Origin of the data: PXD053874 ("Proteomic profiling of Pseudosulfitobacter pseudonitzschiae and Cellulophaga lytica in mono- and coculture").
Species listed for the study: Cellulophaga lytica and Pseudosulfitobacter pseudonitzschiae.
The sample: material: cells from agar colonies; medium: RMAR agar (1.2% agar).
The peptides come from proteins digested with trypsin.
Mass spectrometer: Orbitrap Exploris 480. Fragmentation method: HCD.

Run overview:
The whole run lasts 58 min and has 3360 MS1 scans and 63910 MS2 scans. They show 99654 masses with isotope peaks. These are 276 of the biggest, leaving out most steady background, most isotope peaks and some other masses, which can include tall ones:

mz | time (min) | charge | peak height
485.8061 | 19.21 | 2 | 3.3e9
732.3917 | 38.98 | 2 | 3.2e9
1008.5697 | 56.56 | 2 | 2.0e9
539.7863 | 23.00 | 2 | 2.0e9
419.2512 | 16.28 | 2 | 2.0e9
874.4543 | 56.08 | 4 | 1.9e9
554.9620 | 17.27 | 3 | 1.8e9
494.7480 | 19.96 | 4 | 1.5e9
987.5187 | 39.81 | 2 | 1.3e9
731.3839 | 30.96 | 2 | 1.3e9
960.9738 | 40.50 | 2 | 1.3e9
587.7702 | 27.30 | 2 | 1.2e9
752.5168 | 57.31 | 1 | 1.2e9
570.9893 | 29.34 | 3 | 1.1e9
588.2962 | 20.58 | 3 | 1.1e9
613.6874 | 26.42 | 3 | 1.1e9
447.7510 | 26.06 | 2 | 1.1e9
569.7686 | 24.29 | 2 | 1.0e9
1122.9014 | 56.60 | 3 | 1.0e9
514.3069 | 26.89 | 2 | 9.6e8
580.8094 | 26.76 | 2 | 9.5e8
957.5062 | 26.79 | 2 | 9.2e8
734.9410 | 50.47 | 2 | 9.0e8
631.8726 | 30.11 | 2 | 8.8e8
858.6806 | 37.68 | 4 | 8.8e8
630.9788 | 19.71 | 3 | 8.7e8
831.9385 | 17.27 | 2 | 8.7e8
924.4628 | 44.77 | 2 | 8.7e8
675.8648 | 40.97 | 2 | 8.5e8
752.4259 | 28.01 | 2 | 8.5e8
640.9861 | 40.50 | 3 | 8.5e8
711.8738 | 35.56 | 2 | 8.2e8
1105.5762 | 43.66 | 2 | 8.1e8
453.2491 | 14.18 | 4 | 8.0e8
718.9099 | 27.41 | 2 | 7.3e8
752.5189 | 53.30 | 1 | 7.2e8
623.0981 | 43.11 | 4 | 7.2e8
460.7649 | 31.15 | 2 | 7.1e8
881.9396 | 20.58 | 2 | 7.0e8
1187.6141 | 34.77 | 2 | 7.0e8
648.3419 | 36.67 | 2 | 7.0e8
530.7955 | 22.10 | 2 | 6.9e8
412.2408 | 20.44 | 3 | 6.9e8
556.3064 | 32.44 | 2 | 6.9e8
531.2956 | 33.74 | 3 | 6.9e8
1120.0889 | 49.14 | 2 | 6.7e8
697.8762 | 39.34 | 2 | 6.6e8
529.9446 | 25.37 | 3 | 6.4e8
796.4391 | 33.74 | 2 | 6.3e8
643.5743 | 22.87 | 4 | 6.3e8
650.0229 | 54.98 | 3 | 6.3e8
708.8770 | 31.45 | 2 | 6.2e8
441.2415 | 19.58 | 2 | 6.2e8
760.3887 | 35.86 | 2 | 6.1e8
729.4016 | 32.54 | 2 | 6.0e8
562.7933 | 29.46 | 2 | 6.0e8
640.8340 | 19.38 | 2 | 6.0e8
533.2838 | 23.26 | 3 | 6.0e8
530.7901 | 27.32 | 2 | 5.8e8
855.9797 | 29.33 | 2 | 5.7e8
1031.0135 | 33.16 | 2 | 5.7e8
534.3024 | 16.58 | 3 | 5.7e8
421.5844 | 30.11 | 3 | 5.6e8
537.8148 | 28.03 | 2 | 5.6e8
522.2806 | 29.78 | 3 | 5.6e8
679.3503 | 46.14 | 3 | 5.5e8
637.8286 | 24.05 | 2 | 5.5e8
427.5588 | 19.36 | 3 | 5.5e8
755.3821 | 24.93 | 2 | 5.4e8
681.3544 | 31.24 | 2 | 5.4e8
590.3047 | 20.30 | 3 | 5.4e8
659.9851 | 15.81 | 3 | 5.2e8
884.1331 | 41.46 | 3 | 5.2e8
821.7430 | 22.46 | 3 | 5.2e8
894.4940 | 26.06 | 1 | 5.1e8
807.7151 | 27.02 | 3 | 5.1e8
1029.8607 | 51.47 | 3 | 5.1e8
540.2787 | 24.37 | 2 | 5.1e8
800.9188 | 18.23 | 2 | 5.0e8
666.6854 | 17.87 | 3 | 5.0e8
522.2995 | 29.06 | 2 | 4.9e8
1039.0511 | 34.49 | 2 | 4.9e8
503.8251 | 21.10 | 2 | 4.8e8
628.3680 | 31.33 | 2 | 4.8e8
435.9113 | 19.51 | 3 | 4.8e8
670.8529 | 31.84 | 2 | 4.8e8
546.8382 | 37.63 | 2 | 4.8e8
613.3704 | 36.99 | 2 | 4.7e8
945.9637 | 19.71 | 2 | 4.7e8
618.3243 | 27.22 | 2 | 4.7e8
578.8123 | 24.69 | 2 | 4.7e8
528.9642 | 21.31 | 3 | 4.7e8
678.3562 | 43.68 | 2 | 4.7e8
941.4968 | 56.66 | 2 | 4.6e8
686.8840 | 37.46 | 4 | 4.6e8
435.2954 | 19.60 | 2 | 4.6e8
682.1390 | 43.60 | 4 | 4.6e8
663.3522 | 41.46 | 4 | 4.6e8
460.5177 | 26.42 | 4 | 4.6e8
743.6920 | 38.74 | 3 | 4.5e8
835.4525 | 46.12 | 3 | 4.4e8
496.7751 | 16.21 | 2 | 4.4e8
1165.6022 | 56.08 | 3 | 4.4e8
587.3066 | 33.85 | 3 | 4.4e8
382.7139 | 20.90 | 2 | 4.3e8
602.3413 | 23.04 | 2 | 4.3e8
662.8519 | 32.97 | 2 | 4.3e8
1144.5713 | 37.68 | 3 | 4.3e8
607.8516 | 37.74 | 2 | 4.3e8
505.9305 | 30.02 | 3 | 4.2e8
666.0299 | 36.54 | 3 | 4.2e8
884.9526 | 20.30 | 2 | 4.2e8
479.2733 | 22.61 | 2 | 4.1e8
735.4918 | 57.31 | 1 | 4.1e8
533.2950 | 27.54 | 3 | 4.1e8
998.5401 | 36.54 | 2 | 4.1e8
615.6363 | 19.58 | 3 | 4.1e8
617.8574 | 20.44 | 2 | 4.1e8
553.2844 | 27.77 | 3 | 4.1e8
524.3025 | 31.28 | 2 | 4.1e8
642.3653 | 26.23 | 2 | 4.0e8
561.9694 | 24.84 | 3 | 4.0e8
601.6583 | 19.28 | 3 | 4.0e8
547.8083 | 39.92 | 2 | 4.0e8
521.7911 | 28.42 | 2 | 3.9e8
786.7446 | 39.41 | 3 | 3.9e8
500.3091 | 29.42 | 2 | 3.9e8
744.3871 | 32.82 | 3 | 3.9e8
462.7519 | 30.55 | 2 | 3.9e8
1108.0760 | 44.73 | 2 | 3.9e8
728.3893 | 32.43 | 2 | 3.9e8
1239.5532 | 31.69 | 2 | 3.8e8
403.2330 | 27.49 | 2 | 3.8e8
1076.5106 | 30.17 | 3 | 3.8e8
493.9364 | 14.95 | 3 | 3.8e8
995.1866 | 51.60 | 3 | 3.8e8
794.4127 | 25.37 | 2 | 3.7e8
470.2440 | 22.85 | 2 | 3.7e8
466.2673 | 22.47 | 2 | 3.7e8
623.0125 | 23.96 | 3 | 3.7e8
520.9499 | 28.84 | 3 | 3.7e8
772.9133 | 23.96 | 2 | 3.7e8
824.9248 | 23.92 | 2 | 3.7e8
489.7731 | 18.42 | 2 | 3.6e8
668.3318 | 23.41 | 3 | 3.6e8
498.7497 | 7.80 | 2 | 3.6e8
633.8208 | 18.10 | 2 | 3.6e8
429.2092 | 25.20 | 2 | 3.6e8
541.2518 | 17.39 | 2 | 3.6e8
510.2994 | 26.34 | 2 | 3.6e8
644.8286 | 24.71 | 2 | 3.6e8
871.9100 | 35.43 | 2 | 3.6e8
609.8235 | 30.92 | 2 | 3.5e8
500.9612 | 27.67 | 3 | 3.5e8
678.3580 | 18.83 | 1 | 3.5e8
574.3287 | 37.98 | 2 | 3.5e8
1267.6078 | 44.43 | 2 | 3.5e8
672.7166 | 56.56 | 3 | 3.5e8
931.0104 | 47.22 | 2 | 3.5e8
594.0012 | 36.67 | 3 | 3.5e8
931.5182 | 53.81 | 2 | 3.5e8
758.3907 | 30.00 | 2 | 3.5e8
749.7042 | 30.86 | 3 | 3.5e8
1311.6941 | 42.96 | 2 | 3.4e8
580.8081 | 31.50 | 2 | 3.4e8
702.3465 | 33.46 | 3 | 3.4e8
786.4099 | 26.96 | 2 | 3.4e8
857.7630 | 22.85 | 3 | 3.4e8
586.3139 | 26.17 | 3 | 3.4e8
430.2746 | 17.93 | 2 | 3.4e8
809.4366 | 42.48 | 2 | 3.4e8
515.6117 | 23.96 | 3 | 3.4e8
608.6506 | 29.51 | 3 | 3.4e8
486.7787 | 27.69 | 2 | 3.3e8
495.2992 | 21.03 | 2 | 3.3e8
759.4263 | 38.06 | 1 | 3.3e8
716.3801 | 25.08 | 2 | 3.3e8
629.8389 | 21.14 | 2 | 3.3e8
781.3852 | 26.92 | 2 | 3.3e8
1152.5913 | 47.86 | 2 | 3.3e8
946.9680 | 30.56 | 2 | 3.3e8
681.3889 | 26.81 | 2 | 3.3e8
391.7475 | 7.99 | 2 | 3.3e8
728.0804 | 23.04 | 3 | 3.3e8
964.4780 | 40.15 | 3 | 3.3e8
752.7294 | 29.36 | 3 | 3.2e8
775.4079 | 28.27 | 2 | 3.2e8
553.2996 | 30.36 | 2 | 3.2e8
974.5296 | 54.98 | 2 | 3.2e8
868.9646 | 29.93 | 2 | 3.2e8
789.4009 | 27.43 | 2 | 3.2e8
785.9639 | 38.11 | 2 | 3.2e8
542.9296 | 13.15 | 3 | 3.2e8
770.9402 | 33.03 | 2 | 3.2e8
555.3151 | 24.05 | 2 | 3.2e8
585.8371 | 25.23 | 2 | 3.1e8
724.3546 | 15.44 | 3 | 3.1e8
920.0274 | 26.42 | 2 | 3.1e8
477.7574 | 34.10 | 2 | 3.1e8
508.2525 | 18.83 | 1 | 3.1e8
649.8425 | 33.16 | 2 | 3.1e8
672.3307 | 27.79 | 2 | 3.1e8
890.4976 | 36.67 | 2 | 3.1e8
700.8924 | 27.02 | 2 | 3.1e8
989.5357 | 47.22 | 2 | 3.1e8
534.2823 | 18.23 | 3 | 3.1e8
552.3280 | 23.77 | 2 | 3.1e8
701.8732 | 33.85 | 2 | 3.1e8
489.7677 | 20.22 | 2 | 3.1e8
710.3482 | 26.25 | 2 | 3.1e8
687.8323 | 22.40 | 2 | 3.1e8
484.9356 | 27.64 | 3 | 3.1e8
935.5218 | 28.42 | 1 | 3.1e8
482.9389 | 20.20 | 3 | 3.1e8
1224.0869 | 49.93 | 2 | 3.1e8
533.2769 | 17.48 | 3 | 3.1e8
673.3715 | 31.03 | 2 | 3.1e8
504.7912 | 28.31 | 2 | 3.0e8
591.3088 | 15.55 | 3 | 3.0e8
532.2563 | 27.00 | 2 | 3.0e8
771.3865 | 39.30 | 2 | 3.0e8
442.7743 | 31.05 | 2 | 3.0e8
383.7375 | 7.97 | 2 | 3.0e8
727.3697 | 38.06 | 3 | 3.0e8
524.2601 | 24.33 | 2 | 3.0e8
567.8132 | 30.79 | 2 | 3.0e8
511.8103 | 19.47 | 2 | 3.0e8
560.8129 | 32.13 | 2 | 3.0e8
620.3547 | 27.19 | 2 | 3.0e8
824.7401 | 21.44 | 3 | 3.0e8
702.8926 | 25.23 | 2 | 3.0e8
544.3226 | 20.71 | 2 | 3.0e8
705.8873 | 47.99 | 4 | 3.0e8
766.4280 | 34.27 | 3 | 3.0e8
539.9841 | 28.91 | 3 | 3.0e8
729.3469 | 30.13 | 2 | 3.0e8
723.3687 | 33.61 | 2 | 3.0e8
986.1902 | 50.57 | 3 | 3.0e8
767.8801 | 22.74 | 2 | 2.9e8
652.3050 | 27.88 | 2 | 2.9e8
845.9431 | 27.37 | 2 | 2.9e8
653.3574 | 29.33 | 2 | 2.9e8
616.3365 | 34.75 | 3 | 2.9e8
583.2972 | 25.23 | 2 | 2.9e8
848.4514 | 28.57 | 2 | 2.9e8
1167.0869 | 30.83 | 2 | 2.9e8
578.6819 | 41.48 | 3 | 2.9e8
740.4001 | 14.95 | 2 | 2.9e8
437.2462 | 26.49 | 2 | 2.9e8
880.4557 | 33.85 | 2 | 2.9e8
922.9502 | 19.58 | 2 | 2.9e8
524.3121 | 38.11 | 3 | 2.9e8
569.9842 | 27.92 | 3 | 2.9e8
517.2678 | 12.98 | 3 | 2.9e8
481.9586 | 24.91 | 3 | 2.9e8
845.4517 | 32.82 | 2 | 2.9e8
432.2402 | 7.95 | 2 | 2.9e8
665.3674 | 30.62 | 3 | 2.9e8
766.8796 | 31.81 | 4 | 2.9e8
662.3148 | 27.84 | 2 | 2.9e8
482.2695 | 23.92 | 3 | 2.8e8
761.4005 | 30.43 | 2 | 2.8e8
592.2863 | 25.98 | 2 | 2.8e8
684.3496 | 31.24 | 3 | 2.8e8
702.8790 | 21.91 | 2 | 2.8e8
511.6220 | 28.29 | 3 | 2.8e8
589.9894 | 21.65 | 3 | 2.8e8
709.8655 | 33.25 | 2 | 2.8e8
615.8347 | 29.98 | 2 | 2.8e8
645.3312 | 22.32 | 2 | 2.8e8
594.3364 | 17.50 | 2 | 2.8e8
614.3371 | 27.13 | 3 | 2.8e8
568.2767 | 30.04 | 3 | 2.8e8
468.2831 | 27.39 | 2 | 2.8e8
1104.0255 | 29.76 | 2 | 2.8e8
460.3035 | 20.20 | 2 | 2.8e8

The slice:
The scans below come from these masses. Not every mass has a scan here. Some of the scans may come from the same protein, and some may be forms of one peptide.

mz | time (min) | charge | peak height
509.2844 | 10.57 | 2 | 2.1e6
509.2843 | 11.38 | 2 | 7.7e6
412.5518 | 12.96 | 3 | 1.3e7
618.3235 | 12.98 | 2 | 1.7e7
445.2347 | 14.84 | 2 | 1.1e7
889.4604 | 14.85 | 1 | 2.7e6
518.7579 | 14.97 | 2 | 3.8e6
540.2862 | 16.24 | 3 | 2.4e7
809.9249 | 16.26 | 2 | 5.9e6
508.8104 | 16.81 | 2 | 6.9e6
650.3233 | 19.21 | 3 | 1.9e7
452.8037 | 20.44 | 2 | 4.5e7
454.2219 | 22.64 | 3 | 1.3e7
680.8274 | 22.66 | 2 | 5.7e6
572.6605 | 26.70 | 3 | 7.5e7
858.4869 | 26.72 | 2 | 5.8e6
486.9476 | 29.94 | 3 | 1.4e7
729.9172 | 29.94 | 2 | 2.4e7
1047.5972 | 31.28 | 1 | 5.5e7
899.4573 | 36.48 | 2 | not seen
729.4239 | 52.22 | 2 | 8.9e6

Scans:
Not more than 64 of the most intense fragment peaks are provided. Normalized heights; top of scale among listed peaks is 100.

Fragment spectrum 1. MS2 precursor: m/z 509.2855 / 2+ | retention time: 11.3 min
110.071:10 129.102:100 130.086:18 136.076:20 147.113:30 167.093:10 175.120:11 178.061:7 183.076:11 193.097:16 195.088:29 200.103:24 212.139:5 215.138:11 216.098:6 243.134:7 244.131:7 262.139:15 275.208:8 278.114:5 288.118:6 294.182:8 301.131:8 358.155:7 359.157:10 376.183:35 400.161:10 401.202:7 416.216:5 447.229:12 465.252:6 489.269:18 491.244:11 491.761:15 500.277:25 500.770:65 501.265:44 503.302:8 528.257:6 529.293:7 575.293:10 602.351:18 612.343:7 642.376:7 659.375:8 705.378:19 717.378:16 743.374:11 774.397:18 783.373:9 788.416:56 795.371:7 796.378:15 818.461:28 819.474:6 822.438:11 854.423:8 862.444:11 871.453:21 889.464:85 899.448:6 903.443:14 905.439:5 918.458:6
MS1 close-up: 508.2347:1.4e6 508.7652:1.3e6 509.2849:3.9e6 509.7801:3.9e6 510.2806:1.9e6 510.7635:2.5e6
Identified fragments: 129.10 -> y1-H2O, 130.09 -> y1-NH3, 147.11 -> y1, 212.14 -> b2-H2O, 244.13 -> y2-H2O, 262.14 -> y2, 288.12 -> int. TAD, 359.16 -> y3-NH3, 376.18 -> y3, 401.20 -> int. TADL, 416.22 -> b4, 489.27 -> y4, 500.28 -> precursor-H2O²⁺, 500.77 -> precursor-NH3²⁺, 529.29 -> b5, 602.35 -> y5, 642.38 -> b6, 717.38 -> y6, 788.42 -> y7, 854.42 -> b8-NH3, 871.45 -> b8, 889.46 -> y8
Best hit: KTADLINDK
ID confidence: very high
Source protein: DNA gyrase subunit A (gyrA, F0RHG5)
Another precursor seems to contribute: GYGYQGGASR, 2+, precursor 508.23. Ions: 175.12 -> y1, 278.11 -> b3, 447.23 -> y5, 575.29 -> y6, 795.37 -> y8

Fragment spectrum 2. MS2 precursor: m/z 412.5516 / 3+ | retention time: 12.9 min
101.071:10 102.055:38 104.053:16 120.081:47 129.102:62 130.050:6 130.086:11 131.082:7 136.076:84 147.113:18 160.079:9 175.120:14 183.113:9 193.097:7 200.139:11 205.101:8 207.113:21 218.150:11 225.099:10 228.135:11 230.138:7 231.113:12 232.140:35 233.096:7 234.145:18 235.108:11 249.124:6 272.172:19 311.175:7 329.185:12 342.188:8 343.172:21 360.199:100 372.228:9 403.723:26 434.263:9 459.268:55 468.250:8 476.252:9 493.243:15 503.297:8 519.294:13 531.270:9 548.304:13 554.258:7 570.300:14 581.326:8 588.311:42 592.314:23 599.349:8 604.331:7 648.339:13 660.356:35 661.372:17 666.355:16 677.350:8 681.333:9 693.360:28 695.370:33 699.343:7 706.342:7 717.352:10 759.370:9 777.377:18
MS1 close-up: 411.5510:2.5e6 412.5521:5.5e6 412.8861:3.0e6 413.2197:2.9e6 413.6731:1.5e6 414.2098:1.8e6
Identified fragments: 101.07 -> imm(Q), 102.06 -> imm(E), 120.08 -> imm(F), 175.12 -> y1, 183.11 -> b2-NH3, 200.14 -> b2, 230.14 -> y4²⁺, 232.14 -> y2, 342.19 -> y3-H2O, 343.17 -> y3-NH3, 360.20 -> y3, 372.23 -> b4, 459.27 -> y4, 519.29 -> b5, 531.27 -> b10²⁺, 570.30 -> y5-H2O, 588.31 -> y5, 648.34 -> b6, 699.34 -> y6-H2O, 717.35 -> y6, 759.37 -> b7-H2O, 777.38 -> b7
Best hit: AKATFEEVQGR
ID confidence: very high
Source protein: DNA gyrase subunit A (gyrA, F0RHG5)

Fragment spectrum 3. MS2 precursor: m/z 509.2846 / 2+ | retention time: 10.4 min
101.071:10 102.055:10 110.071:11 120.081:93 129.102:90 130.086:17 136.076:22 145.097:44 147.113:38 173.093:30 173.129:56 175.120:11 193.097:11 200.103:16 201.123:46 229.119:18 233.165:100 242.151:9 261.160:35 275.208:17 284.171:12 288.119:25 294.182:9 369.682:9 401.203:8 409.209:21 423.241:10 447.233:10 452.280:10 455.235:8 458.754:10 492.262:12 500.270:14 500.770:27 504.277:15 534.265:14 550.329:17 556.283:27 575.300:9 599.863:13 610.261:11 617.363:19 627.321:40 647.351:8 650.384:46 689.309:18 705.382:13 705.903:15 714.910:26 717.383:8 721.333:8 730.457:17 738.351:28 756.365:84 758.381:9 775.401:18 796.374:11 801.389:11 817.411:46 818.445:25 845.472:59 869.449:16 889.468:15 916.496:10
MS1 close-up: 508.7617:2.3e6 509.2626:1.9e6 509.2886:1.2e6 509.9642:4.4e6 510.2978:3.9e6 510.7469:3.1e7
Identified fragments: 129.10 -> y1-H2O, 130.09 -> y1-NH3, 145.10 -> a2, 147.11 -> y1, 173.09 -> b2, 275.21 -> y2, 288.12 -> b3, 401.20 -> b4, 423.24 -> y7²⁺, 458.75 -> y8²⁺, 500.77 -> precursor-NH3²⁺, 504.28 -> y4, 617.36 -> y5, 845.47 -> y7
Best hit: TADLINDKK
ID confidence: very high
Source protein: DNA gyrase subunit A (gyrA, F0RHG5)
Another precursor seems to contribute: FLEATGNHK, 2+, precursor 508.76. Ions: 261.16 -> b2, 284.17 -> y2, 455.24 -> y4, 556.28 -> y5, 627.32 -> y6, 756.37 -> y7, 869.45 -> y8

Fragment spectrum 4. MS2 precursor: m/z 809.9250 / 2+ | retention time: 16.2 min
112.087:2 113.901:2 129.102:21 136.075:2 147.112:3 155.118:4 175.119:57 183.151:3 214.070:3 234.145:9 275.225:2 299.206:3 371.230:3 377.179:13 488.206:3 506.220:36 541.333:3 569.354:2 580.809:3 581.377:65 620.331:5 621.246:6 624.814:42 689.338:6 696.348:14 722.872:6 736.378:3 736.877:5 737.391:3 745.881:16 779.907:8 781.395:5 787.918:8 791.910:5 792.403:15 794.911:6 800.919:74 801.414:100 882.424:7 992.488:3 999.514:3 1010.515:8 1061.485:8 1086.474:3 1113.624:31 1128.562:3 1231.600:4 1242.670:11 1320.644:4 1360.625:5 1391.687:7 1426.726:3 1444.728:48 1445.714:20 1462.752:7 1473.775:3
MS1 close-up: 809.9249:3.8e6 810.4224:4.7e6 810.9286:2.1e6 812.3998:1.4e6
Identified fragments: 112.09 -> imm(R-NH3), 175.12 -> y1, 371.23 -> b3, 377.18 -> y3, 488.21 -> y4-H2O, 506.22 -> y4, 541.33 -> b5, 621.25 -> y5, 624.81 -> y11²⁺, 689.34 -> y12²⁺, 722.87 -> b13²⁺, 736.88 -> y13-H2O²⁺, 745.88 -> y13²⁺, 800.92 -> precursor-H2O²⁺, 801.41 -> precursor-NH3²⁺, 1061.49 -> y9-NH3, 1113.62 -> b10, 1231.60 -> y11-NH3, 1242.67 -> b11, 1360.63 -> y12-NH3, 1426.73 -> b13-H2O, 1444.73 -> b13
Best hit: KIEGISTIRDESDR
ID confidence: very high
Source protein: DNA gyrase subunit A (gyrA, F0RHG5)

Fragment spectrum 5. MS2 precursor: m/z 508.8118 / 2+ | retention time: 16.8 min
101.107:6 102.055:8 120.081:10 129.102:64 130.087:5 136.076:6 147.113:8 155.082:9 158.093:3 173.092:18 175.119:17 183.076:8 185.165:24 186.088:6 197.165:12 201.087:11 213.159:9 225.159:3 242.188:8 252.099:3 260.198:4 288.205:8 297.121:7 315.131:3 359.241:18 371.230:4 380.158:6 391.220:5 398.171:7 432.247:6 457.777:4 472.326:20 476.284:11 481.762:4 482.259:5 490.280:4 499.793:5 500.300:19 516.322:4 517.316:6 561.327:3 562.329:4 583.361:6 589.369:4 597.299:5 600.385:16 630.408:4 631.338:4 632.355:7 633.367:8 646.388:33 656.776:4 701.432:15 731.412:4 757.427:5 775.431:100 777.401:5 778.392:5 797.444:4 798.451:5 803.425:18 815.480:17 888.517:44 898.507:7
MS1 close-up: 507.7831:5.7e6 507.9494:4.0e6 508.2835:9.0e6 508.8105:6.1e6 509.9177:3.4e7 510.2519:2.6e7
Identified fragments: 101.11 -> a1, 102.06 -> imm(E), 158.09 -> y1-NH3, 175.12 -> y1, 225.16 -> b2-NH3, 242.19 -> b2, 288.21 -> y2, 371.23 -> b3, 476.28 -> y4, 500.30 -> precursor-NH3²⁺, 589.37 -> y5, 646.39 -> y6, 757.43 -> y7-H2O, 775.43 -> y7, 888.52 -> y8
Best hit: KIEGISTIR
ID confidence: very high
Source protein: DNA gyrase subunit A (gyrA, F0RHG5)
Another precursor seems to contribute: EANTQLAIR, 2+, precursor 508.28. Ions: 201.09 -> b2, 315.13 -> b3, 359.24 -> y3, 472.33 -> y4, 600.39 -> y5, 701.43 -> y6, 815.48 -> y7

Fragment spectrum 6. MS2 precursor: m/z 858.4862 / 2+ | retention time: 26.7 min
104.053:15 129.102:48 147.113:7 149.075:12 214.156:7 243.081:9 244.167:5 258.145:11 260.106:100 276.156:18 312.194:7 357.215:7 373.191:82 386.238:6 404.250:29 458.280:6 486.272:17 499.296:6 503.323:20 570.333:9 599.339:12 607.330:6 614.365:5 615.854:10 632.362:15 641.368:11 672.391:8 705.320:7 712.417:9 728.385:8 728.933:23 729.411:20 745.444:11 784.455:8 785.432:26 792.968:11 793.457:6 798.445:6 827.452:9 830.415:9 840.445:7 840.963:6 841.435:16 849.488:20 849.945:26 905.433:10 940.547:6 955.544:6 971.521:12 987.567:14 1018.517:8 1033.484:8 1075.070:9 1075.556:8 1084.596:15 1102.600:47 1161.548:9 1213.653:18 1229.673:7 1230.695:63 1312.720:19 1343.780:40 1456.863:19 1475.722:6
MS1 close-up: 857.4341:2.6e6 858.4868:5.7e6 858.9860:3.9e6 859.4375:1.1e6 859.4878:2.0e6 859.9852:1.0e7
Identified fragments: 104.05 -> imm(M), 129.10 -> y1-H2O, 147.11 -> y1, 243.08 -> b2-NH3, 258.15 -> y2-H2O, 260.11 -> b2, 276.16 -> y2, 357.22 -> int. IKD, 373.19 -> b3, 386.24 -> y3-H2O, 404.25 -> y3, 458.28 -> a4, 486.27 -> b4, 503.32 -> y4, 607.33 -> b10²⁺, 614.37 -> b5, 615.85 -> y10²⁺, 632.36 -> y5, 672.39 -> y11²⁺, 728.93 -> y12²⁺, 745.44 -> y6, 784.46 -> y13-NH3²⁺, 785.43 -> b13²⁺, 792.97 -> y13²⁺, 849.49 -> precursor-H2O²⁺, 971.52 -> b8, 987.57 -> y8, 1102.60 -> y9, 1213.65 -> b10, 1230.70 -> y10, 1312.72 -> b11, 1343.78 -> y11, 1456.86 -> y12
Best hit: MQIIKDELLEVKEK
ID confidence: very high
Source protein: DNA gyrase subunit A (gyrA, F0RHG5)

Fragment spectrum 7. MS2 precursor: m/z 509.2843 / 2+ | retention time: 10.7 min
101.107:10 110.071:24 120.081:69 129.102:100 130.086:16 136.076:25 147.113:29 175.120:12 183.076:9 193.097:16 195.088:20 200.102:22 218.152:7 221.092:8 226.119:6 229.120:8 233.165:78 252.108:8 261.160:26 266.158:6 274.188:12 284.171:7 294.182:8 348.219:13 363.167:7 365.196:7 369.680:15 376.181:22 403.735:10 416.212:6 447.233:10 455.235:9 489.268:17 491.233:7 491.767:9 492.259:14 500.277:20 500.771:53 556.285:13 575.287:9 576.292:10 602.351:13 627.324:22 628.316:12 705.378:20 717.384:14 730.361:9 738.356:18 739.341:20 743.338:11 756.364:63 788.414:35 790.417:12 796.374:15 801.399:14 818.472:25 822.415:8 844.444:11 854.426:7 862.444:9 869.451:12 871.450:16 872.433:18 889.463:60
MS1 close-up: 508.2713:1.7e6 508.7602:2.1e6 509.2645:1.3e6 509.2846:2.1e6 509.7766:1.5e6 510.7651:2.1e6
The same precursor as scan 1. The peaks in common include scan 1's b8, y1, y3, y4, y5, y6, y7 and y8.
Identified fragments: 101.11 -> a1, 129.10 -> y1-H2O, 130.09 -> y1-NH3, 147.11 -> y1, 376.18 -> y3, 416.21 -> b4, 489.27 -> y4, 500.28 -> precursor-H2O²⁺, 500.77 -> precursor-NH3²⁺, 602.35 -> y5, 717.38 -> y6, 788.41 -> y7, 854.43 -> b8-NH3, 871.45 -> b8, 872.43 -> y8-NH3, 889.46 -> y8
Best hit: KTADLINDK
ID confidence: very high
Source protein: DNA gyrase subunit A (gyrA, F0RHG5)
Another precursor seems to contribute: FLEATGNHK, 2+, precursor 508.76. Ions: 261.16 -> b2, 284.17 -> y2, 455.24 -> y4, 556.29 -> y5, 627.32 -> y6, 756.36 -> y7, 869.45 -> y8

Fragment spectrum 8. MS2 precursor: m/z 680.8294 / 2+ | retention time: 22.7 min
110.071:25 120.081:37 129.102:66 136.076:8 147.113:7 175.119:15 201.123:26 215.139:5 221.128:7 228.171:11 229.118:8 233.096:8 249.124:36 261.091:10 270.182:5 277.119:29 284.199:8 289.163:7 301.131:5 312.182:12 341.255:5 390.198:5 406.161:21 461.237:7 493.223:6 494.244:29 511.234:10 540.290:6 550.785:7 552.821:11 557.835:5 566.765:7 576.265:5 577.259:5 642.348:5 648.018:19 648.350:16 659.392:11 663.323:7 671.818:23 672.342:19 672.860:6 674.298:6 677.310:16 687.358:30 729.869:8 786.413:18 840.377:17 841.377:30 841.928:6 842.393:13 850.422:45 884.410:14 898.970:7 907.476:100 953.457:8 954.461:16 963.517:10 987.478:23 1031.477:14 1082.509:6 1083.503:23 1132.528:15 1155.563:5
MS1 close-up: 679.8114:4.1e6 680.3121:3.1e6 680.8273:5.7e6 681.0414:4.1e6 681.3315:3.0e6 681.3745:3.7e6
Identified fragments: 110.07 -> imm(H), 120.08 -> imm(F), 136.08 -> imm(Y), 175.12 -> y1, 233.10 -> a2, 261.09 -> b2, 493.22 -> b4-H2O, 494.24 -> y7²⁺, 511.23 -> b4, 540.29 -> y4, 550.79 -> y8²⁺, 671.82 -> precursor-H2O²⁺, 674.30 -> b5, 687.36 -> y5, 850.42 -> y6, 987.48 -> y7
Best hit: EMIHYFVEHR
ID confidence: very high
Source protein: DNA gyrase subunit A (gyrA, F0RHG5)
Another precursor seems to contribute: FEELYTDANEK, 2+, precursor 679.81. Ions: 147.11 -> y1, 277.12 -> b2, 390.20 -> y3, 406.16 -> b3, 461.24 -> y4, 576.27 -> y5, 677.31 -> y6, 840.38 -> y7, 953.46 -> y8

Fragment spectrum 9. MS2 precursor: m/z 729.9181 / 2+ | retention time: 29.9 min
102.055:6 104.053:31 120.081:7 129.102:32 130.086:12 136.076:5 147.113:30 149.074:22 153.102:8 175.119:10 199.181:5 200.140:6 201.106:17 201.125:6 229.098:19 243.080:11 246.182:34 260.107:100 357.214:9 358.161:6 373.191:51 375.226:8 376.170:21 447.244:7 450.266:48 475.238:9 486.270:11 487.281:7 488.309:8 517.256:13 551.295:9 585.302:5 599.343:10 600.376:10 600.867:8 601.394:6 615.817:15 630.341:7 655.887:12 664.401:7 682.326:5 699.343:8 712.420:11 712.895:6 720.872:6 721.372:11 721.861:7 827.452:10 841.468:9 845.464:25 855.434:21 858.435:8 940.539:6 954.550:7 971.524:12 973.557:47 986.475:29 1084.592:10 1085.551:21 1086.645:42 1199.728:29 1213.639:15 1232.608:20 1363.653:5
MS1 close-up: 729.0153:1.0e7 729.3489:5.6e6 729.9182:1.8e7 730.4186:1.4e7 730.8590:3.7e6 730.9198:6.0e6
Compared with scan 6, this peptide measures about 257.14 Da lighter. Shared peaks include scan 6's b2, b3, b4, b8, b10 and y1. Shifted by that mass: that scan's y4 to 246.18 (y2 here), y5 to 375.23 (y3 here), y6 to 488.31 (y4 here), y9 to 845.46 (y7 here), y10 to 973.56 (y8 here).
Identified fragments: 102.06 -> imm(E), 104.05 -> imm(M), 129.10 -> y1-H2O, 130.09 -> y1-NH3, 147.11 -> y1, 243.08 -> b2-NH3, 246.18 -> y2, 260.11 -> b2, 357.21 -> y3-H2O, 358.16 -> int. DEL, 373.19 -> b3, 375.23 -> y3, 486.27 -> b4, 487.28 -> y8²⁺, 488.31 -> y4, 600.38 -> y10²⁺, 601.39 -> y5, 655.89 -> y11-NH3²⁺, 664.40 -> y11²⁺, 712.42 -> y6-H2O, 827.45 -> y7-H2O, 845.46 -> y7, 858.44 -> b7, 971.52 -> b8, 973.56 -> y8, 1084.59 -> b9, 1086.65 -> y9, 1199.73 -> y10, 1213.64 -> b10
Best hit: MQIIKDELLEVK
ID confidence: very high
Source protein: DNA gyrase subunit A (gyrA, F0RHG5)

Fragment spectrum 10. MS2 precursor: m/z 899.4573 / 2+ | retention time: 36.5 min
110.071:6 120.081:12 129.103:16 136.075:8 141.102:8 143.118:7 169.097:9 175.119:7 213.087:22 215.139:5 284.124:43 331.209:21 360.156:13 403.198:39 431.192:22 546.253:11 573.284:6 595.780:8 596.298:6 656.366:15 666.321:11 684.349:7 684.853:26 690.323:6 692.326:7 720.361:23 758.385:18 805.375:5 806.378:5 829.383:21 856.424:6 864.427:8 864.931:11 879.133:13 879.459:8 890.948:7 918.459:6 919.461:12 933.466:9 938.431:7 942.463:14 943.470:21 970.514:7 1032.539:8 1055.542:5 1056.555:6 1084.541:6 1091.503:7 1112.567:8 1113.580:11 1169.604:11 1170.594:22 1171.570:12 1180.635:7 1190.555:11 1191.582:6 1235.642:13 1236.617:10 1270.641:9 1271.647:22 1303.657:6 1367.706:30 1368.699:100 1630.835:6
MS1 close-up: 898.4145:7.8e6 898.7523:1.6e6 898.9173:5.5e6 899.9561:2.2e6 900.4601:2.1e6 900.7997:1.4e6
Identified fragments: 120.08 -> imm(F), 136.08 -> imm(Y), 141.10 -> a2, 169.10 -> b2, 175.12 -> y1, 284.12 -> b3, 331.21 -> y3, 360.16 -> int. PDF, 403.20 -> a4, 431.19 -> b4, 666.32 -> y6, 684.35 -> y13²⁺, 829.38 -> y7, 856.42 -> b9, 942.46 -> y8, 1055.54 -> y9, 1112.57 -> y10, 1169.60 -> y11, 1171.57 -> b12-H2O, 1270.64 -> y12, 1367.71 -> y13
Best hit: APDFPTGGIIYGYDGVR
ID confidence: high
Source protein: DNA gyrase subunit A (gyrA, F0RHG5)

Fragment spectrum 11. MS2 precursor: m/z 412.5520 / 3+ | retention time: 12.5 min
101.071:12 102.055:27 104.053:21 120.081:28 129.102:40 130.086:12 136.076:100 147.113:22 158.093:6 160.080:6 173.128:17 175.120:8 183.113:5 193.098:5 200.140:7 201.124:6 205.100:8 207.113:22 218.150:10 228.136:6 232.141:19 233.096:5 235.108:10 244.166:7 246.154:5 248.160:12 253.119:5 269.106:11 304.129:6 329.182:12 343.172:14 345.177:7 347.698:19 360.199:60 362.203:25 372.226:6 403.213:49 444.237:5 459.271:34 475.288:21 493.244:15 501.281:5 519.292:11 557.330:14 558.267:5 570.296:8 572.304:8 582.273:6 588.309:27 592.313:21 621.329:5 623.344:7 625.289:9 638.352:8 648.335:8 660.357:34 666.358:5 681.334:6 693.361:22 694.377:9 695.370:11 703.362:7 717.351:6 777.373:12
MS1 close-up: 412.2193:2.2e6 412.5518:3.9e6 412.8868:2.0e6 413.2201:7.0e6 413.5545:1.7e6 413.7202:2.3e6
The same precursor as scan 2 and at about the same time. The peaks in common include scan 2's b6, b7, y1, y2, y3, y4, y5 and y6.
Identified fragments: 101.07 -> imm(Q), 102.06 -> imm(E), 120.08 -> imm(F), 158.09 -> y1-NH3, 175.12 -> y1, 183.11 -> b2-NH3, 200.14 -> b2, 232.14 -> y2, 343.17 -> y3-NH3, 360.20 -> y3, 372.23 -> b4, 459.27 -> y4, 501.28 -> b5-H2O, 519.29 -> b5, 570.30 -> y5-H2O, 588.31 -> y5, 648.34 -> b6, 717.35 -> y6, 777.37 -> b7
Best hit: AKATFEEVQGR
ID confidence: very high
Source protein: DNA gyrase subunit A (gyrA, F0RHG5)

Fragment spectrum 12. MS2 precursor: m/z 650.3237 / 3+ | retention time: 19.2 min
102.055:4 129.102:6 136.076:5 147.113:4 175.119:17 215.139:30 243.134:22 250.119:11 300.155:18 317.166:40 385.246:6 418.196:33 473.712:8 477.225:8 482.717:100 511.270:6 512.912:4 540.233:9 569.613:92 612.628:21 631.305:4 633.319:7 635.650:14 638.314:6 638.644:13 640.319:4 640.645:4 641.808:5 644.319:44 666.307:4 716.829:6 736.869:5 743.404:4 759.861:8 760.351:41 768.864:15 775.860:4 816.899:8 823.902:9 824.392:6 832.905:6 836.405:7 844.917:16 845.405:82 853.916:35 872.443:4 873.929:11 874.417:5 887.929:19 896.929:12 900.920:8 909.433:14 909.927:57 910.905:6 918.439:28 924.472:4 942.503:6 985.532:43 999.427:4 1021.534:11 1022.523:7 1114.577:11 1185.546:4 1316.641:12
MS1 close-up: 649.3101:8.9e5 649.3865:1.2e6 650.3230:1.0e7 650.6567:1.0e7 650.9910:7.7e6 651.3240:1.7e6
Identified fragments: 102.06 -> imm(E), 175.12 -> y1, 215.14 -> a2, 243.13 -> b2, 300.16 -> b3, 317.17 -> y5²⁺, 418.20 -> y7²⁺, 473.71 -> y8-H2O²⁺, 477.23 -> y4, 482.72 -> y8²⁺, 540.23 -> y9²⁺, 569.61 -> y15³⁺, 612.63 -> y16³⁺, 644.32 -> precursor-H2O³⁺, 666.31 -> y11-NH3²⁺, 716.83 -> y12-NH3²⁺, 736.87 -> b13²⁺, 759.86 -> y13-H2O²⁺, 760.35 -> y13-NH3²⁺, 768.86 -> y13²⁺, 816.90 -> y14-NH3²⁺, 844.92 -> y15-H2O²⁺, 845.41 -> y15-NH3²⁺, 853.92 -> y15²⁺, 887.93 -> b16²⁺, 909.43 -> y16-H2O²⁺, 909.93 -> y16-NH3²⁺, 918.44 -> y16²⁺, 985.53 -> b9, 1114.58 -> b10, 1316.64 -> b12
Best hit: IEGISTIRDESDRNGMR
ID confidence: very high
Source protein: DNA gyrase subunit A (gyrA, F0RHG5)

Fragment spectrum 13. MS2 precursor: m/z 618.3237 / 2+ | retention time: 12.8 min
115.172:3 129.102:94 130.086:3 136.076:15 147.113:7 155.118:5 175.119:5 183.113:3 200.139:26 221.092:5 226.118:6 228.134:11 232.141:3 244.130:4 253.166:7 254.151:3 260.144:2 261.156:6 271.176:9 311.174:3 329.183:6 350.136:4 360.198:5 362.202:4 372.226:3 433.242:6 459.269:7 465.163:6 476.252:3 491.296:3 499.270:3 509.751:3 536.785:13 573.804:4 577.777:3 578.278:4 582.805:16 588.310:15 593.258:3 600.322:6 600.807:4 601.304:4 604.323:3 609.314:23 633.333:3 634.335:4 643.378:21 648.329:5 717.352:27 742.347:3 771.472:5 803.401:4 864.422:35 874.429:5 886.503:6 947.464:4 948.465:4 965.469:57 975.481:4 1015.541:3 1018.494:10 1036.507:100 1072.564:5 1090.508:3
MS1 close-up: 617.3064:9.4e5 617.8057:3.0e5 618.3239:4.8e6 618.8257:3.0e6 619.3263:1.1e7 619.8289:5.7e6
Same neutral mass as scan 2, in a different charge state and at about the same time. The peaks in common include that scan's b4, b6, y1, y2, y3, y4, y5 and y6.
Identified fragments: 175.12 -> y1, 183.11 -> b2-NH3, 200.14 -> b2, 228.13 -> int. VQ, 232.14 -> y2, 253.17 -> b3-H2O, 254.15 -> b3-NH3, 271.18 -> b3, 360.20 -> y3, 372.23 -> b4, 459.27 -> y4, 509.75 -> y9-H2O²⁺, 573.80 -> y10-H2O²⁺, 582.81 -> y10²⁺, 588.31 -> y5, 609.31 -> precursor-H2O²⁺, 648.33 -> b6, 717.35 -> y6, 864.42 -> y7, 947.46 -> y8-H2O, 948.47 -> y8-H2O M+1, 965.47 -> y8, 1018.49 -> y9-H2O, 1036.51 -> y9
Best hit: AKATFEEVQGR
ID confidence: very high
Source protein: DNA gyrase subunit A (gyrA, F0RHG5)

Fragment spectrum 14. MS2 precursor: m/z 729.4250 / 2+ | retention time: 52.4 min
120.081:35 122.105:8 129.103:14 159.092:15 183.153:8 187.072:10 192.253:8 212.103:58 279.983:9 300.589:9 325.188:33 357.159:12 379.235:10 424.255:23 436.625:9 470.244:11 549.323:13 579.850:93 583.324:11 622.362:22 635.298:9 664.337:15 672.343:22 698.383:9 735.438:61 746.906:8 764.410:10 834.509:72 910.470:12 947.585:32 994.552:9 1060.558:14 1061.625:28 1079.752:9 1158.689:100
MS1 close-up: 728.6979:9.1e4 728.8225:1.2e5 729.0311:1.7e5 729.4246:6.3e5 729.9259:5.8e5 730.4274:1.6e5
Identified fragments: 120.08 -> imm(F), 129.10 -> y1-H2O, 187.07 -> b2, 212.10 -> int. PN, 325.19 -> int. IPN, 424.26 -> int. PNIV, 579.85 -> y10²⁺, 622.36 -> y5, 735.44 -> y6, 834.51 -> y7, 947.59 -> y8, 1061.63 -> y9, 1158.69 -> y10
Best hit: DAIPNIVLNTLFK
ID confidence: very high
Source protein: DNA gyrase subunit A (gyrA, F0RHG5)

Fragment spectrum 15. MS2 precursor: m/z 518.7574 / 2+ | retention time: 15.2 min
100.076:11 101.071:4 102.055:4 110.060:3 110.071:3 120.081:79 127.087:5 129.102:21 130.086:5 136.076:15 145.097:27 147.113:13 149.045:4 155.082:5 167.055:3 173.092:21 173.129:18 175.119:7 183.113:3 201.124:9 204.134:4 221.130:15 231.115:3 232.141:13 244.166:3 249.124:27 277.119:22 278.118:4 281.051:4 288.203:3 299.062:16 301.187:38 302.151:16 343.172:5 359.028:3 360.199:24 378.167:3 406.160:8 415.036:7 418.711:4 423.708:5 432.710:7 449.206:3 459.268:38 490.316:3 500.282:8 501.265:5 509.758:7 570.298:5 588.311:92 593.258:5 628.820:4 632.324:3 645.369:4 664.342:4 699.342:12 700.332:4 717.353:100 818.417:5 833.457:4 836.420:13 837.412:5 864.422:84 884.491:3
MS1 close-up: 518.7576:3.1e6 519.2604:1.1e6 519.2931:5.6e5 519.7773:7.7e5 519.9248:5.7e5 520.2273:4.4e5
Relative to scan 13, this peptide measures about 199.13 Da lighter. Recurring here: scan 13's y1, y2, y3, y4, y5, y6 and y7. Shifted by that mass: scan 13's b4 to 173.09 (b2 here), b6 to 449.21 (b4 here).
Identified fragments: 101.07 -> imm(Q), 102.06 -> imm(E), 120.08 -> imm(F), 145.10 -> a2, 155.08 -> b2-H2O, 173.09 -> b2, 175.12 -> y1, 221.13 -> int. TF-CO, 231.12 -> int. TF-H2O, 232.14 -> y2, 249.12 -> int. TF, 277.12 -> int. FE, 302.15 -> b3-H2O, 343.17 -> y3-NH3, 360.20 -> y3, 378.17 -> int. TFE, 406.16 -> int. FEE, 423.71 -> y7-H2O²⁺, 432.71 -> y7²⁺, 449.21 -> b4, 459.27 -> y4, 570.30 -> y5-H2O, 588.31 -> y5, 699.34 -> y6-H2O, 700.33 -> y6-NH3, 717.35 -> y6, 864.42 -> y7
Best hit: ATFEEVQGR
ID confidence: very high
Source protein: DNA gyrase subunit A (gyrA, F0RHG5)

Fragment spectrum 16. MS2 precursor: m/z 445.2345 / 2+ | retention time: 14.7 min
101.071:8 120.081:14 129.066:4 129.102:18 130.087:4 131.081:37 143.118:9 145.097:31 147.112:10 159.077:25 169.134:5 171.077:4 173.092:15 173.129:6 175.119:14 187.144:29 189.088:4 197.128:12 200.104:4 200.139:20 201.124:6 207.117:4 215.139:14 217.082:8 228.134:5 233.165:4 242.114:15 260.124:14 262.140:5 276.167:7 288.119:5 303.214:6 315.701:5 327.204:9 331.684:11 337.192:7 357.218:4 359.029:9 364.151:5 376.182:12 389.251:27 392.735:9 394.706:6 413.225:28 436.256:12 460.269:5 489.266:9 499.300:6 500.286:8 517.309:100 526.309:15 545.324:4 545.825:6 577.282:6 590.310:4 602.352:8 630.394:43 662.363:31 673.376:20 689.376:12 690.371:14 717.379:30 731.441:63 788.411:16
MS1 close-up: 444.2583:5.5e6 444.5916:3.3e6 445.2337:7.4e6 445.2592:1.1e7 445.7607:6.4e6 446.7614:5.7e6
Compared with scan 7, the neutral mass is about 128.10 Da lighter. Shared peaks include that scan's y1, y3, y4, y5, y6 and y7. Moved by the same mass: that scan's b4 to 288.12 (b3 here).
Identified fragments: 129.10 -> y1-H2O, 130.09 -> y1-NH3, 145.10 -> a2, 147.11 -> y1, 173.09 -> b2, 260.12 -> a3, 262.14 -> y2, 288.12 -> b3, 376.18 -> y3, 394.71 -> y7²⁺, 489.27 -> y4, 602.35 -> y5, 717.38 -> y6, 788.41 -> y7
Best hit: TADLINDK
ID confidence: very high
Source protein: DNA gyrase subunit A (gyrA, F0RHG5)
Another precursor seems to contribute: SATIQTIR, 2+, precursor 445.26. Ions: 159.08 -> b2, 175.12 -> y1, 389.25 -> y3, 517.31 -> y4, 630.39 -> y5, 731.44 -> y6

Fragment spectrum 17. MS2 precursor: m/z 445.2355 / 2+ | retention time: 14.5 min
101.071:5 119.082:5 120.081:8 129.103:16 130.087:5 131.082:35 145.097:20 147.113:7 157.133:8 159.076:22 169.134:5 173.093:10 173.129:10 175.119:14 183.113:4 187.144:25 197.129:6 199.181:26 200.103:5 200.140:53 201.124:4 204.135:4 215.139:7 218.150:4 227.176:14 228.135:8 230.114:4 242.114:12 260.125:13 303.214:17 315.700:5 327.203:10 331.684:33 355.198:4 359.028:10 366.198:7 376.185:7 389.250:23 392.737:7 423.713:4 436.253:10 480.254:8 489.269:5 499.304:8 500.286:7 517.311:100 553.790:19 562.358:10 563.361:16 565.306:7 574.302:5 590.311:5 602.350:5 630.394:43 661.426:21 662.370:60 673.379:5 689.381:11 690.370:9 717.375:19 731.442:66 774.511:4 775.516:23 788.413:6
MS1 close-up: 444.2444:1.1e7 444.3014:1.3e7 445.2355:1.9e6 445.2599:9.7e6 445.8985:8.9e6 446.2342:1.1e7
The same precursor as scan 16 and at about the same time. The peaks in common include that scan's b2, y1, y3, y4, y5, y6 and y7.
Identified fragments: 129.10 -> y1-H2O, 130.09 -> y1-NH3, 145.10 -> a2, 147.11 -> y1, 173.09 -> b2, 260.13 -> a3, 376.19 -> y3, 489.27 -> y4, 602.35 -> y5, 717.38 -> y6, 788.41 -> y7
Best hit: TADLINDK
ID confidence: high
Source protein: DNA gyrase subunit A (gyrA, F0RHG5)
Another precursor seems to contribute: SATIQTIR, 2+, precursor 445.26. Ions: 159.08 -> b2, 175.12 -> y1, 389.25 -> y3, 517.31 -> y4, 630.39 -> y5, 731.44 -> y6

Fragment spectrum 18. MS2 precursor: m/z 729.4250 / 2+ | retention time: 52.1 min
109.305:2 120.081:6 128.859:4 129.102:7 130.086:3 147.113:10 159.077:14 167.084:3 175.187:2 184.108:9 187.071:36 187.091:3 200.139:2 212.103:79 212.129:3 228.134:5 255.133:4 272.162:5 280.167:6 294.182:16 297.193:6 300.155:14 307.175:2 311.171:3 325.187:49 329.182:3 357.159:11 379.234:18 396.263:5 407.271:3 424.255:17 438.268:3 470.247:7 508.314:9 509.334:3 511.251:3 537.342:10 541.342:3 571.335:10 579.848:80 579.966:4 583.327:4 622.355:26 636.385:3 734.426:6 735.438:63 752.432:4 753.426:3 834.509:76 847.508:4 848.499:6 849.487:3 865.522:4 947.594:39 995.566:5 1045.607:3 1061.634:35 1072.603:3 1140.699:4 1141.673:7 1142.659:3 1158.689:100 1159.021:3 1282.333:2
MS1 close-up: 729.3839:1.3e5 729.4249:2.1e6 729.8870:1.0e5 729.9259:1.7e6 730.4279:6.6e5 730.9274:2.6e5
Same precursor as scan 14 and at about the same time. Shared peaks include that scan's b2, y5, y6, y7, y8, y9, y10 and y10²⁺.
Identified fragments: 120.08 -> imm(F), 129.10 -> y1-H2O, 130.09 -> y1-NH3, 147.11 -> y1, 159.08 -> a2, 184.11 -> int. PN-CO, 187.07 -> b2, 200.14 -> int. NI-CO, 212.10 -> int. PN, 228.13 -> int. NI, 272.16 -> a3, 294.18 -> y2, 300.16 -> b3, 311.17 -> int. LNT-H2O, 325.19 -> int. IPN, 329.18 -> int. LNT, 424.26 -> int. PNIV, 508.31 -> y4, 511.25 -> b5, 537.34 -> int. PNIVL, 571.34 -> y10-NH3²⁺, 579.85 -> y10²⁺, 622.36 -> y5, 636.39 -> y11²⁺, 735.44 -> y6, 834.51 -> y7, 947.59 -> y8, 1061.63 -> y9, 1141.67 -> y10-NH3, 1158.69 -> y10
Best hit: DAIPNIVLNTLFK
ID confidence: very high
Source protein: DNA gyrase subunit A (gyrA, F0RHG5)

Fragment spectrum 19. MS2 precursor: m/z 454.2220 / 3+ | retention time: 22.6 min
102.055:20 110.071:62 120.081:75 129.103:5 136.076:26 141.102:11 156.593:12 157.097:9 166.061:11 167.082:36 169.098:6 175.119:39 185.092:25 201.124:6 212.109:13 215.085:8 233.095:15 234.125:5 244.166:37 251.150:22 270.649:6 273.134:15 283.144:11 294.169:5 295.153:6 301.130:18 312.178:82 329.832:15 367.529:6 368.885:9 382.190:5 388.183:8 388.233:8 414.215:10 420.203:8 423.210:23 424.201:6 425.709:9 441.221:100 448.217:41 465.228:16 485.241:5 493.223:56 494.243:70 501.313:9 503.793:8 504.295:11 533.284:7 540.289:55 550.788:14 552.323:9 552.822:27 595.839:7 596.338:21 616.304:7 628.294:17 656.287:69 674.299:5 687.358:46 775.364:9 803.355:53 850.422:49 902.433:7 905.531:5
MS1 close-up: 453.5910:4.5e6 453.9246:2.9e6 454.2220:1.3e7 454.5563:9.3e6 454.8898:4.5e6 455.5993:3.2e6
The same neutral mass as scan 8, at another charge and at about the same time. Recurring here: scan 8's b5, y1, y4, y5, y6, y7²⁺ and y8²⁺.
Identified fragments: 102.06 -> a1, 110.07 -> imm(H), 120.08 -> imm(F), 136.08 -> imm(Y), 156.59 -> y2²⁺, 175.12 -> y1, 212.11 -> y3-H2O²⁺, 233.10 -> a2, 251.15 -> int. IH, 270.65 -> y4²⁺, 273.13 -> int. HY-CO, 294.17 -> y2-H2O, 295.15 -> y2-NH3, 301.13 -> int. HY, 312.18 -> y2, 329.83 -> y7³⁺, 367.53 -> y8³⁺, 382.19 -> int. MIH, 414.22 -> int. IHY, 423.21 -> y3-H2O, 441.22 -> y3, 448.22 -> precursor-H2O³⁺, 485.24 -> y7-H2O²⁺, 493.22 -> b4-H2O, 494.24 -> y7²⁺, 540.29 -> y4, 550.79 -> y8²⁺, 616.30 -> y9²⁺, 656.29 -> b5-H2O, 674.30 -> b5, 687.36 -> y5, 803.36 -> b6-H2O, 850.42 -> y6, 902.43 -> b7-H2O
Best hit: EMIHYFVEHR
ID confidence: very high
Source protein: DNA gyrase subunit A (gyrA, F0RHG5)

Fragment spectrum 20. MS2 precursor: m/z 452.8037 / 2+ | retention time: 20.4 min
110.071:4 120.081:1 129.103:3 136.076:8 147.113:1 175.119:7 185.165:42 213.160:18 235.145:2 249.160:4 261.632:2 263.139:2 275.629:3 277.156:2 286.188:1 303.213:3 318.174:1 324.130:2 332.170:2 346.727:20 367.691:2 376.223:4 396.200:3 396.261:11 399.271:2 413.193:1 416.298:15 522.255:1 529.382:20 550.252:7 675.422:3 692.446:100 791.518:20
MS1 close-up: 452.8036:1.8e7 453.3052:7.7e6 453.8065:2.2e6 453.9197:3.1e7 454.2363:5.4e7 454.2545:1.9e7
Identified fragments: 136.08 -> imm(Y), 175.12 -> y1, 185.17 -> a2, 213.16 -> b2, 235.15 -> int. VY-CO, 249.16 -> int. YI-CO, 263.14 -> int. VY, 277.16 -> int. YI, 286.19 -> y2-NH3, 303.21 -> y2, 346.73 -> y5²⁺, 376.22 -> b3, 396.26 -> y6²⁺, 399.27 -> y3-NH3, 416.30 -> y3, 529.38 -> y4, 675.42 -> y5-NH3, 692.45 -> y5, 791.52 -> y6
Best hit: IVYILKR
ID confidence: very high
Source protein: DNA gyrase subunit A (gyrA, F0RHG5)

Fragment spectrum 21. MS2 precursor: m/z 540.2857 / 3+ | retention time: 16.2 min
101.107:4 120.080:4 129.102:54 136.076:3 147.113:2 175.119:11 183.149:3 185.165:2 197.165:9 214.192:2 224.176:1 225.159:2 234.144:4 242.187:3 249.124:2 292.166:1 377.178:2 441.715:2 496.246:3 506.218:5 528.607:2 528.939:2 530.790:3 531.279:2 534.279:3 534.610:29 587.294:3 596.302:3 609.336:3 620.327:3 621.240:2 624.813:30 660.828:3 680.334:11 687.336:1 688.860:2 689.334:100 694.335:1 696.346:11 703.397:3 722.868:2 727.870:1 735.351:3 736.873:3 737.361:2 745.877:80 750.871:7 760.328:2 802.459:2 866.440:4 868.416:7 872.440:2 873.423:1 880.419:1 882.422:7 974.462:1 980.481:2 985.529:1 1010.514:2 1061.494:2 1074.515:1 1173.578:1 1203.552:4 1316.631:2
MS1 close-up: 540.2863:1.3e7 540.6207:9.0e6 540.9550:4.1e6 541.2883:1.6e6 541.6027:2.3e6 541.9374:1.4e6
The same neutral mass as scan 4, at another charge and at about the same time. Recurring here: that scan's b13²⁺, y1, y3, y4, y11²⁺, y12²⁺ and y13²⁺.
Identified fragments: 101.11 -> a1, 175.12 -> y1, 214.19 -> a2, 224.18 -> b2-H2O, 225.16 -> b2-NH3, 242.19 -> b2, 377.18 -> y3, 496.25 -> y8²⁺, 506.22 -> y4, 534.28 -> precursor-H2O³⁺, 534.61 -> precursor-NH3³⁺, 587.29 -> y10-H2O²⁺, 596.30 -> y10²⁺, 624.81 -> y11²⁺, 680.33 -> y12-H2O²⁺, 689.33 -> y12²⁺, 722.87 -> b13²⁺, 736.87 -> y13-H2O²⁺, 737.36 -> y13-NH3²⁺, 745.88 -> y13²⁺, 760.33 -> y6-NH3, 974.46 -> y8-NH3, 1061.49 -> y9-NH3, 1173.58 -> y10-H2O
Best hit: KIEGISTIRDESDR
ID confidence: very high
Source protein: DNA gyrase subunit A (gyrA, F0RHG5)

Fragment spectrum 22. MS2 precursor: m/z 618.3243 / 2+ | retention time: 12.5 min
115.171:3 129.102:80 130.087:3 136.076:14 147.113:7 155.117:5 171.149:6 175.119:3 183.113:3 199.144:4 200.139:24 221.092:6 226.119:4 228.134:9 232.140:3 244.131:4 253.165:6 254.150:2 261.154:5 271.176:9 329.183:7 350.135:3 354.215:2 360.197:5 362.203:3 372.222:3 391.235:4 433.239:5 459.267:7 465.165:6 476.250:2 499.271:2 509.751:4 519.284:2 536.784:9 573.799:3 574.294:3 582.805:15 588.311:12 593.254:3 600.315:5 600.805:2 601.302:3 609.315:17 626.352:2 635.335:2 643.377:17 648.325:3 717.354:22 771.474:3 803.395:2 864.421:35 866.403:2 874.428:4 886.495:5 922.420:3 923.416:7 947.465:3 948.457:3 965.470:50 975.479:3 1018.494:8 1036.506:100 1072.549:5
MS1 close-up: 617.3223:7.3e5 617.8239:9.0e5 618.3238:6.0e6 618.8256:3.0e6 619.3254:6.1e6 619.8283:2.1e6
Same neutral mass as scan 11, in a different charge state and at about the same time. The peaks in common include scan 11's b2, b4, y1, y2, y3, y4, y5 and y6.
Identified fragments: 175.12 -> y1, 183.11 -> b2-NH3, 200.14 -> b2, 228.13 -> int. VQ, 232.14 -> y2, 253.17 -> b3-H2O, 254.15 -> b3-NH3, 271.18 -> b3, 354.22 -> b4-H2O, 360.20 -> y3, 372.22 -> b4, 459.27 -> y4, 509.75 -> y9-H2O²⁺, 573.80 -> y10-H2O²⁺, 574.29 -> y10-NH3²⁺, 582.81 -> y10²⁺, 588.31 -> y5, 609.32 -> precursor-H2O²⁺, 717.35 -> y6, 864.42 -> y7, 947.47 -> y8-H2O, 965.47 -> y8, 1018.49 -> y9-H2O, 1036.51 -> y9
Best hit: AKATFEEVQGR
ID confidence: very high
Source protein: DNA gyrase subunit A (gyrA, F0RHG5)

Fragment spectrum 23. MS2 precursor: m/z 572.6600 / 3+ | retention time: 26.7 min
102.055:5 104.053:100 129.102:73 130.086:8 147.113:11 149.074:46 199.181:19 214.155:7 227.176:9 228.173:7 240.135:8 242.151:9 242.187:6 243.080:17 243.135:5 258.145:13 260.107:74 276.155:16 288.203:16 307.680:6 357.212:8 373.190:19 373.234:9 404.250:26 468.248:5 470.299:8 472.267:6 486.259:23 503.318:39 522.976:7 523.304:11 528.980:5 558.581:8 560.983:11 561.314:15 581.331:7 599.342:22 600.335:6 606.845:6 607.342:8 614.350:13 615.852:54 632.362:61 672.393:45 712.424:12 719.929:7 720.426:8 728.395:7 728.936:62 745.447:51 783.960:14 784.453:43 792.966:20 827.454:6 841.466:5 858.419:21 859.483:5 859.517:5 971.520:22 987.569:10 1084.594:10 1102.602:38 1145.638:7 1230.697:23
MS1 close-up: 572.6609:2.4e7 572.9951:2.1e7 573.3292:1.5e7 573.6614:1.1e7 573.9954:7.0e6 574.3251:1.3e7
The same neutral mass as scan 6, in a different charge state and at about the same time. Recurring here: that scan's y6, y8, y9, y10, y10²⁺, y11²⁺, y12²⁺ and y13²⁺.
Identified fragments: 102.06 -> imm(E), 104.05 -> imm(M), 129.10 -> y1-H2O, 130.09 -> y1-NH3, 147.11 -> y1, 199.18 -> int. II-CO, 214.16 -> int. QI-CO, 227.18 -> int. II, 228.17 -> int. VK, 242.15 -> int. QI, 242.19 -> int. IK, 243.08 -> b2-NH3, 243.14 -> int. EL, 258.15 -> y2-H2O, 260.11 -> b2, 276.16 -> y2, 307.68 -> y5-H2O²⁺, 357.21 -> int. IKD, 373.19 -> b3, 404.25 -> y3, 470.30 -> int. IIKD, 486.26 -> int. IKDE, 503.32 -> y4, 528.98 -> y13³⁺, 606.85 -> y10-H2O²⁺, 607.34 -> y10-NH3²⁺, 614.35 -> y5-H2O, 615.85 -> y10²⁺, 632.36 -> y5, 672.39 -> y11²⁺, 719.93 -> y12-H2O²⁺, 720.43 -> y12-NH3²⁺, 728.94 -> y12²⁺, 745.45 -> y6, 783.96 -> y13-H2O²⁺, 784.45 -> y13-NH3²⁺, 792.97 -> y13²⁺, 971.52 -> b8, 987.57 -> y8, 1102.60 -> y9, 1230.70 -> y10
Best hit: MQIIKDELLEVKEK
ID confidence: very high
Source protein: DNA gyrase subunit A (gyrA, F0RHG5)

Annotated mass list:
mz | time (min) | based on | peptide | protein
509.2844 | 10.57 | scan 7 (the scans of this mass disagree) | KTADLINDK | gyrA
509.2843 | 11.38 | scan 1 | KTADLINDK | gyrA
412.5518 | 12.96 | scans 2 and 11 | AKATFEEVQGR | gyrA
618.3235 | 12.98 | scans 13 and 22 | AKATFEEVQGR | gyrA
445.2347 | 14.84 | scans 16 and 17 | TADLINDK | gyrA
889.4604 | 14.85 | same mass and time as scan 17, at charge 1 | TADLINDK | gyrA
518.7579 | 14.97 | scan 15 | ATFEEVQGR | gyrA
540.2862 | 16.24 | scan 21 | KIEGISTIRDESDR | gyrA
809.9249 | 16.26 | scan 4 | KIEGISTIRDESDR | gyrA
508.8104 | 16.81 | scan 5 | KIEGISTIR | gyrA
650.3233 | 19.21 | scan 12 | IEGISTIRDESDRNGMR | gyrA
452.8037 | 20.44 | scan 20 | IVYILKR | gyrA
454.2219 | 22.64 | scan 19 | EMIHYFVEHR | gyrA
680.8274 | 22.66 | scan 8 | EMIHYFVEHR | gyrA
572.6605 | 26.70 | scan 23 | MQIIKDELLEVKEK | gyrA
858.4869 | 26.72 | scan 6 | MQIIKDELLEVKEK | gyrA
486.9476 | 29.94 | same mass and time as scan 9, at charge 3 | MQIIKDELLEVK | gyrA
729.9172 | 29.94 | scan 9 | MQIIKDELLEVK | gyrA
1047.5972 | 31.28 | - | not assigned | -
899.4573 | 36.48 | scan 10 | APDFPTGGIIYGYDGVR | gyrA
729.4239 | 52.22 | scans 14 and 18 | DAIPNIVLNTLFK | gyrA

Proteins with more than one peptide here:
- Scans 1, 2, 3, 4, 5, 6, 7, 8, 9, 10, 11, 12, 13, 14, 15, 16, 17, 18, 19, 20, 21, 22 and 23: 14 peptides of DNA gyrase subunit A (gyrA, F0RHG5). These scans cover residues 213-229, 243-253, 273-319, 346-355 and 462-475 of its 851 residues.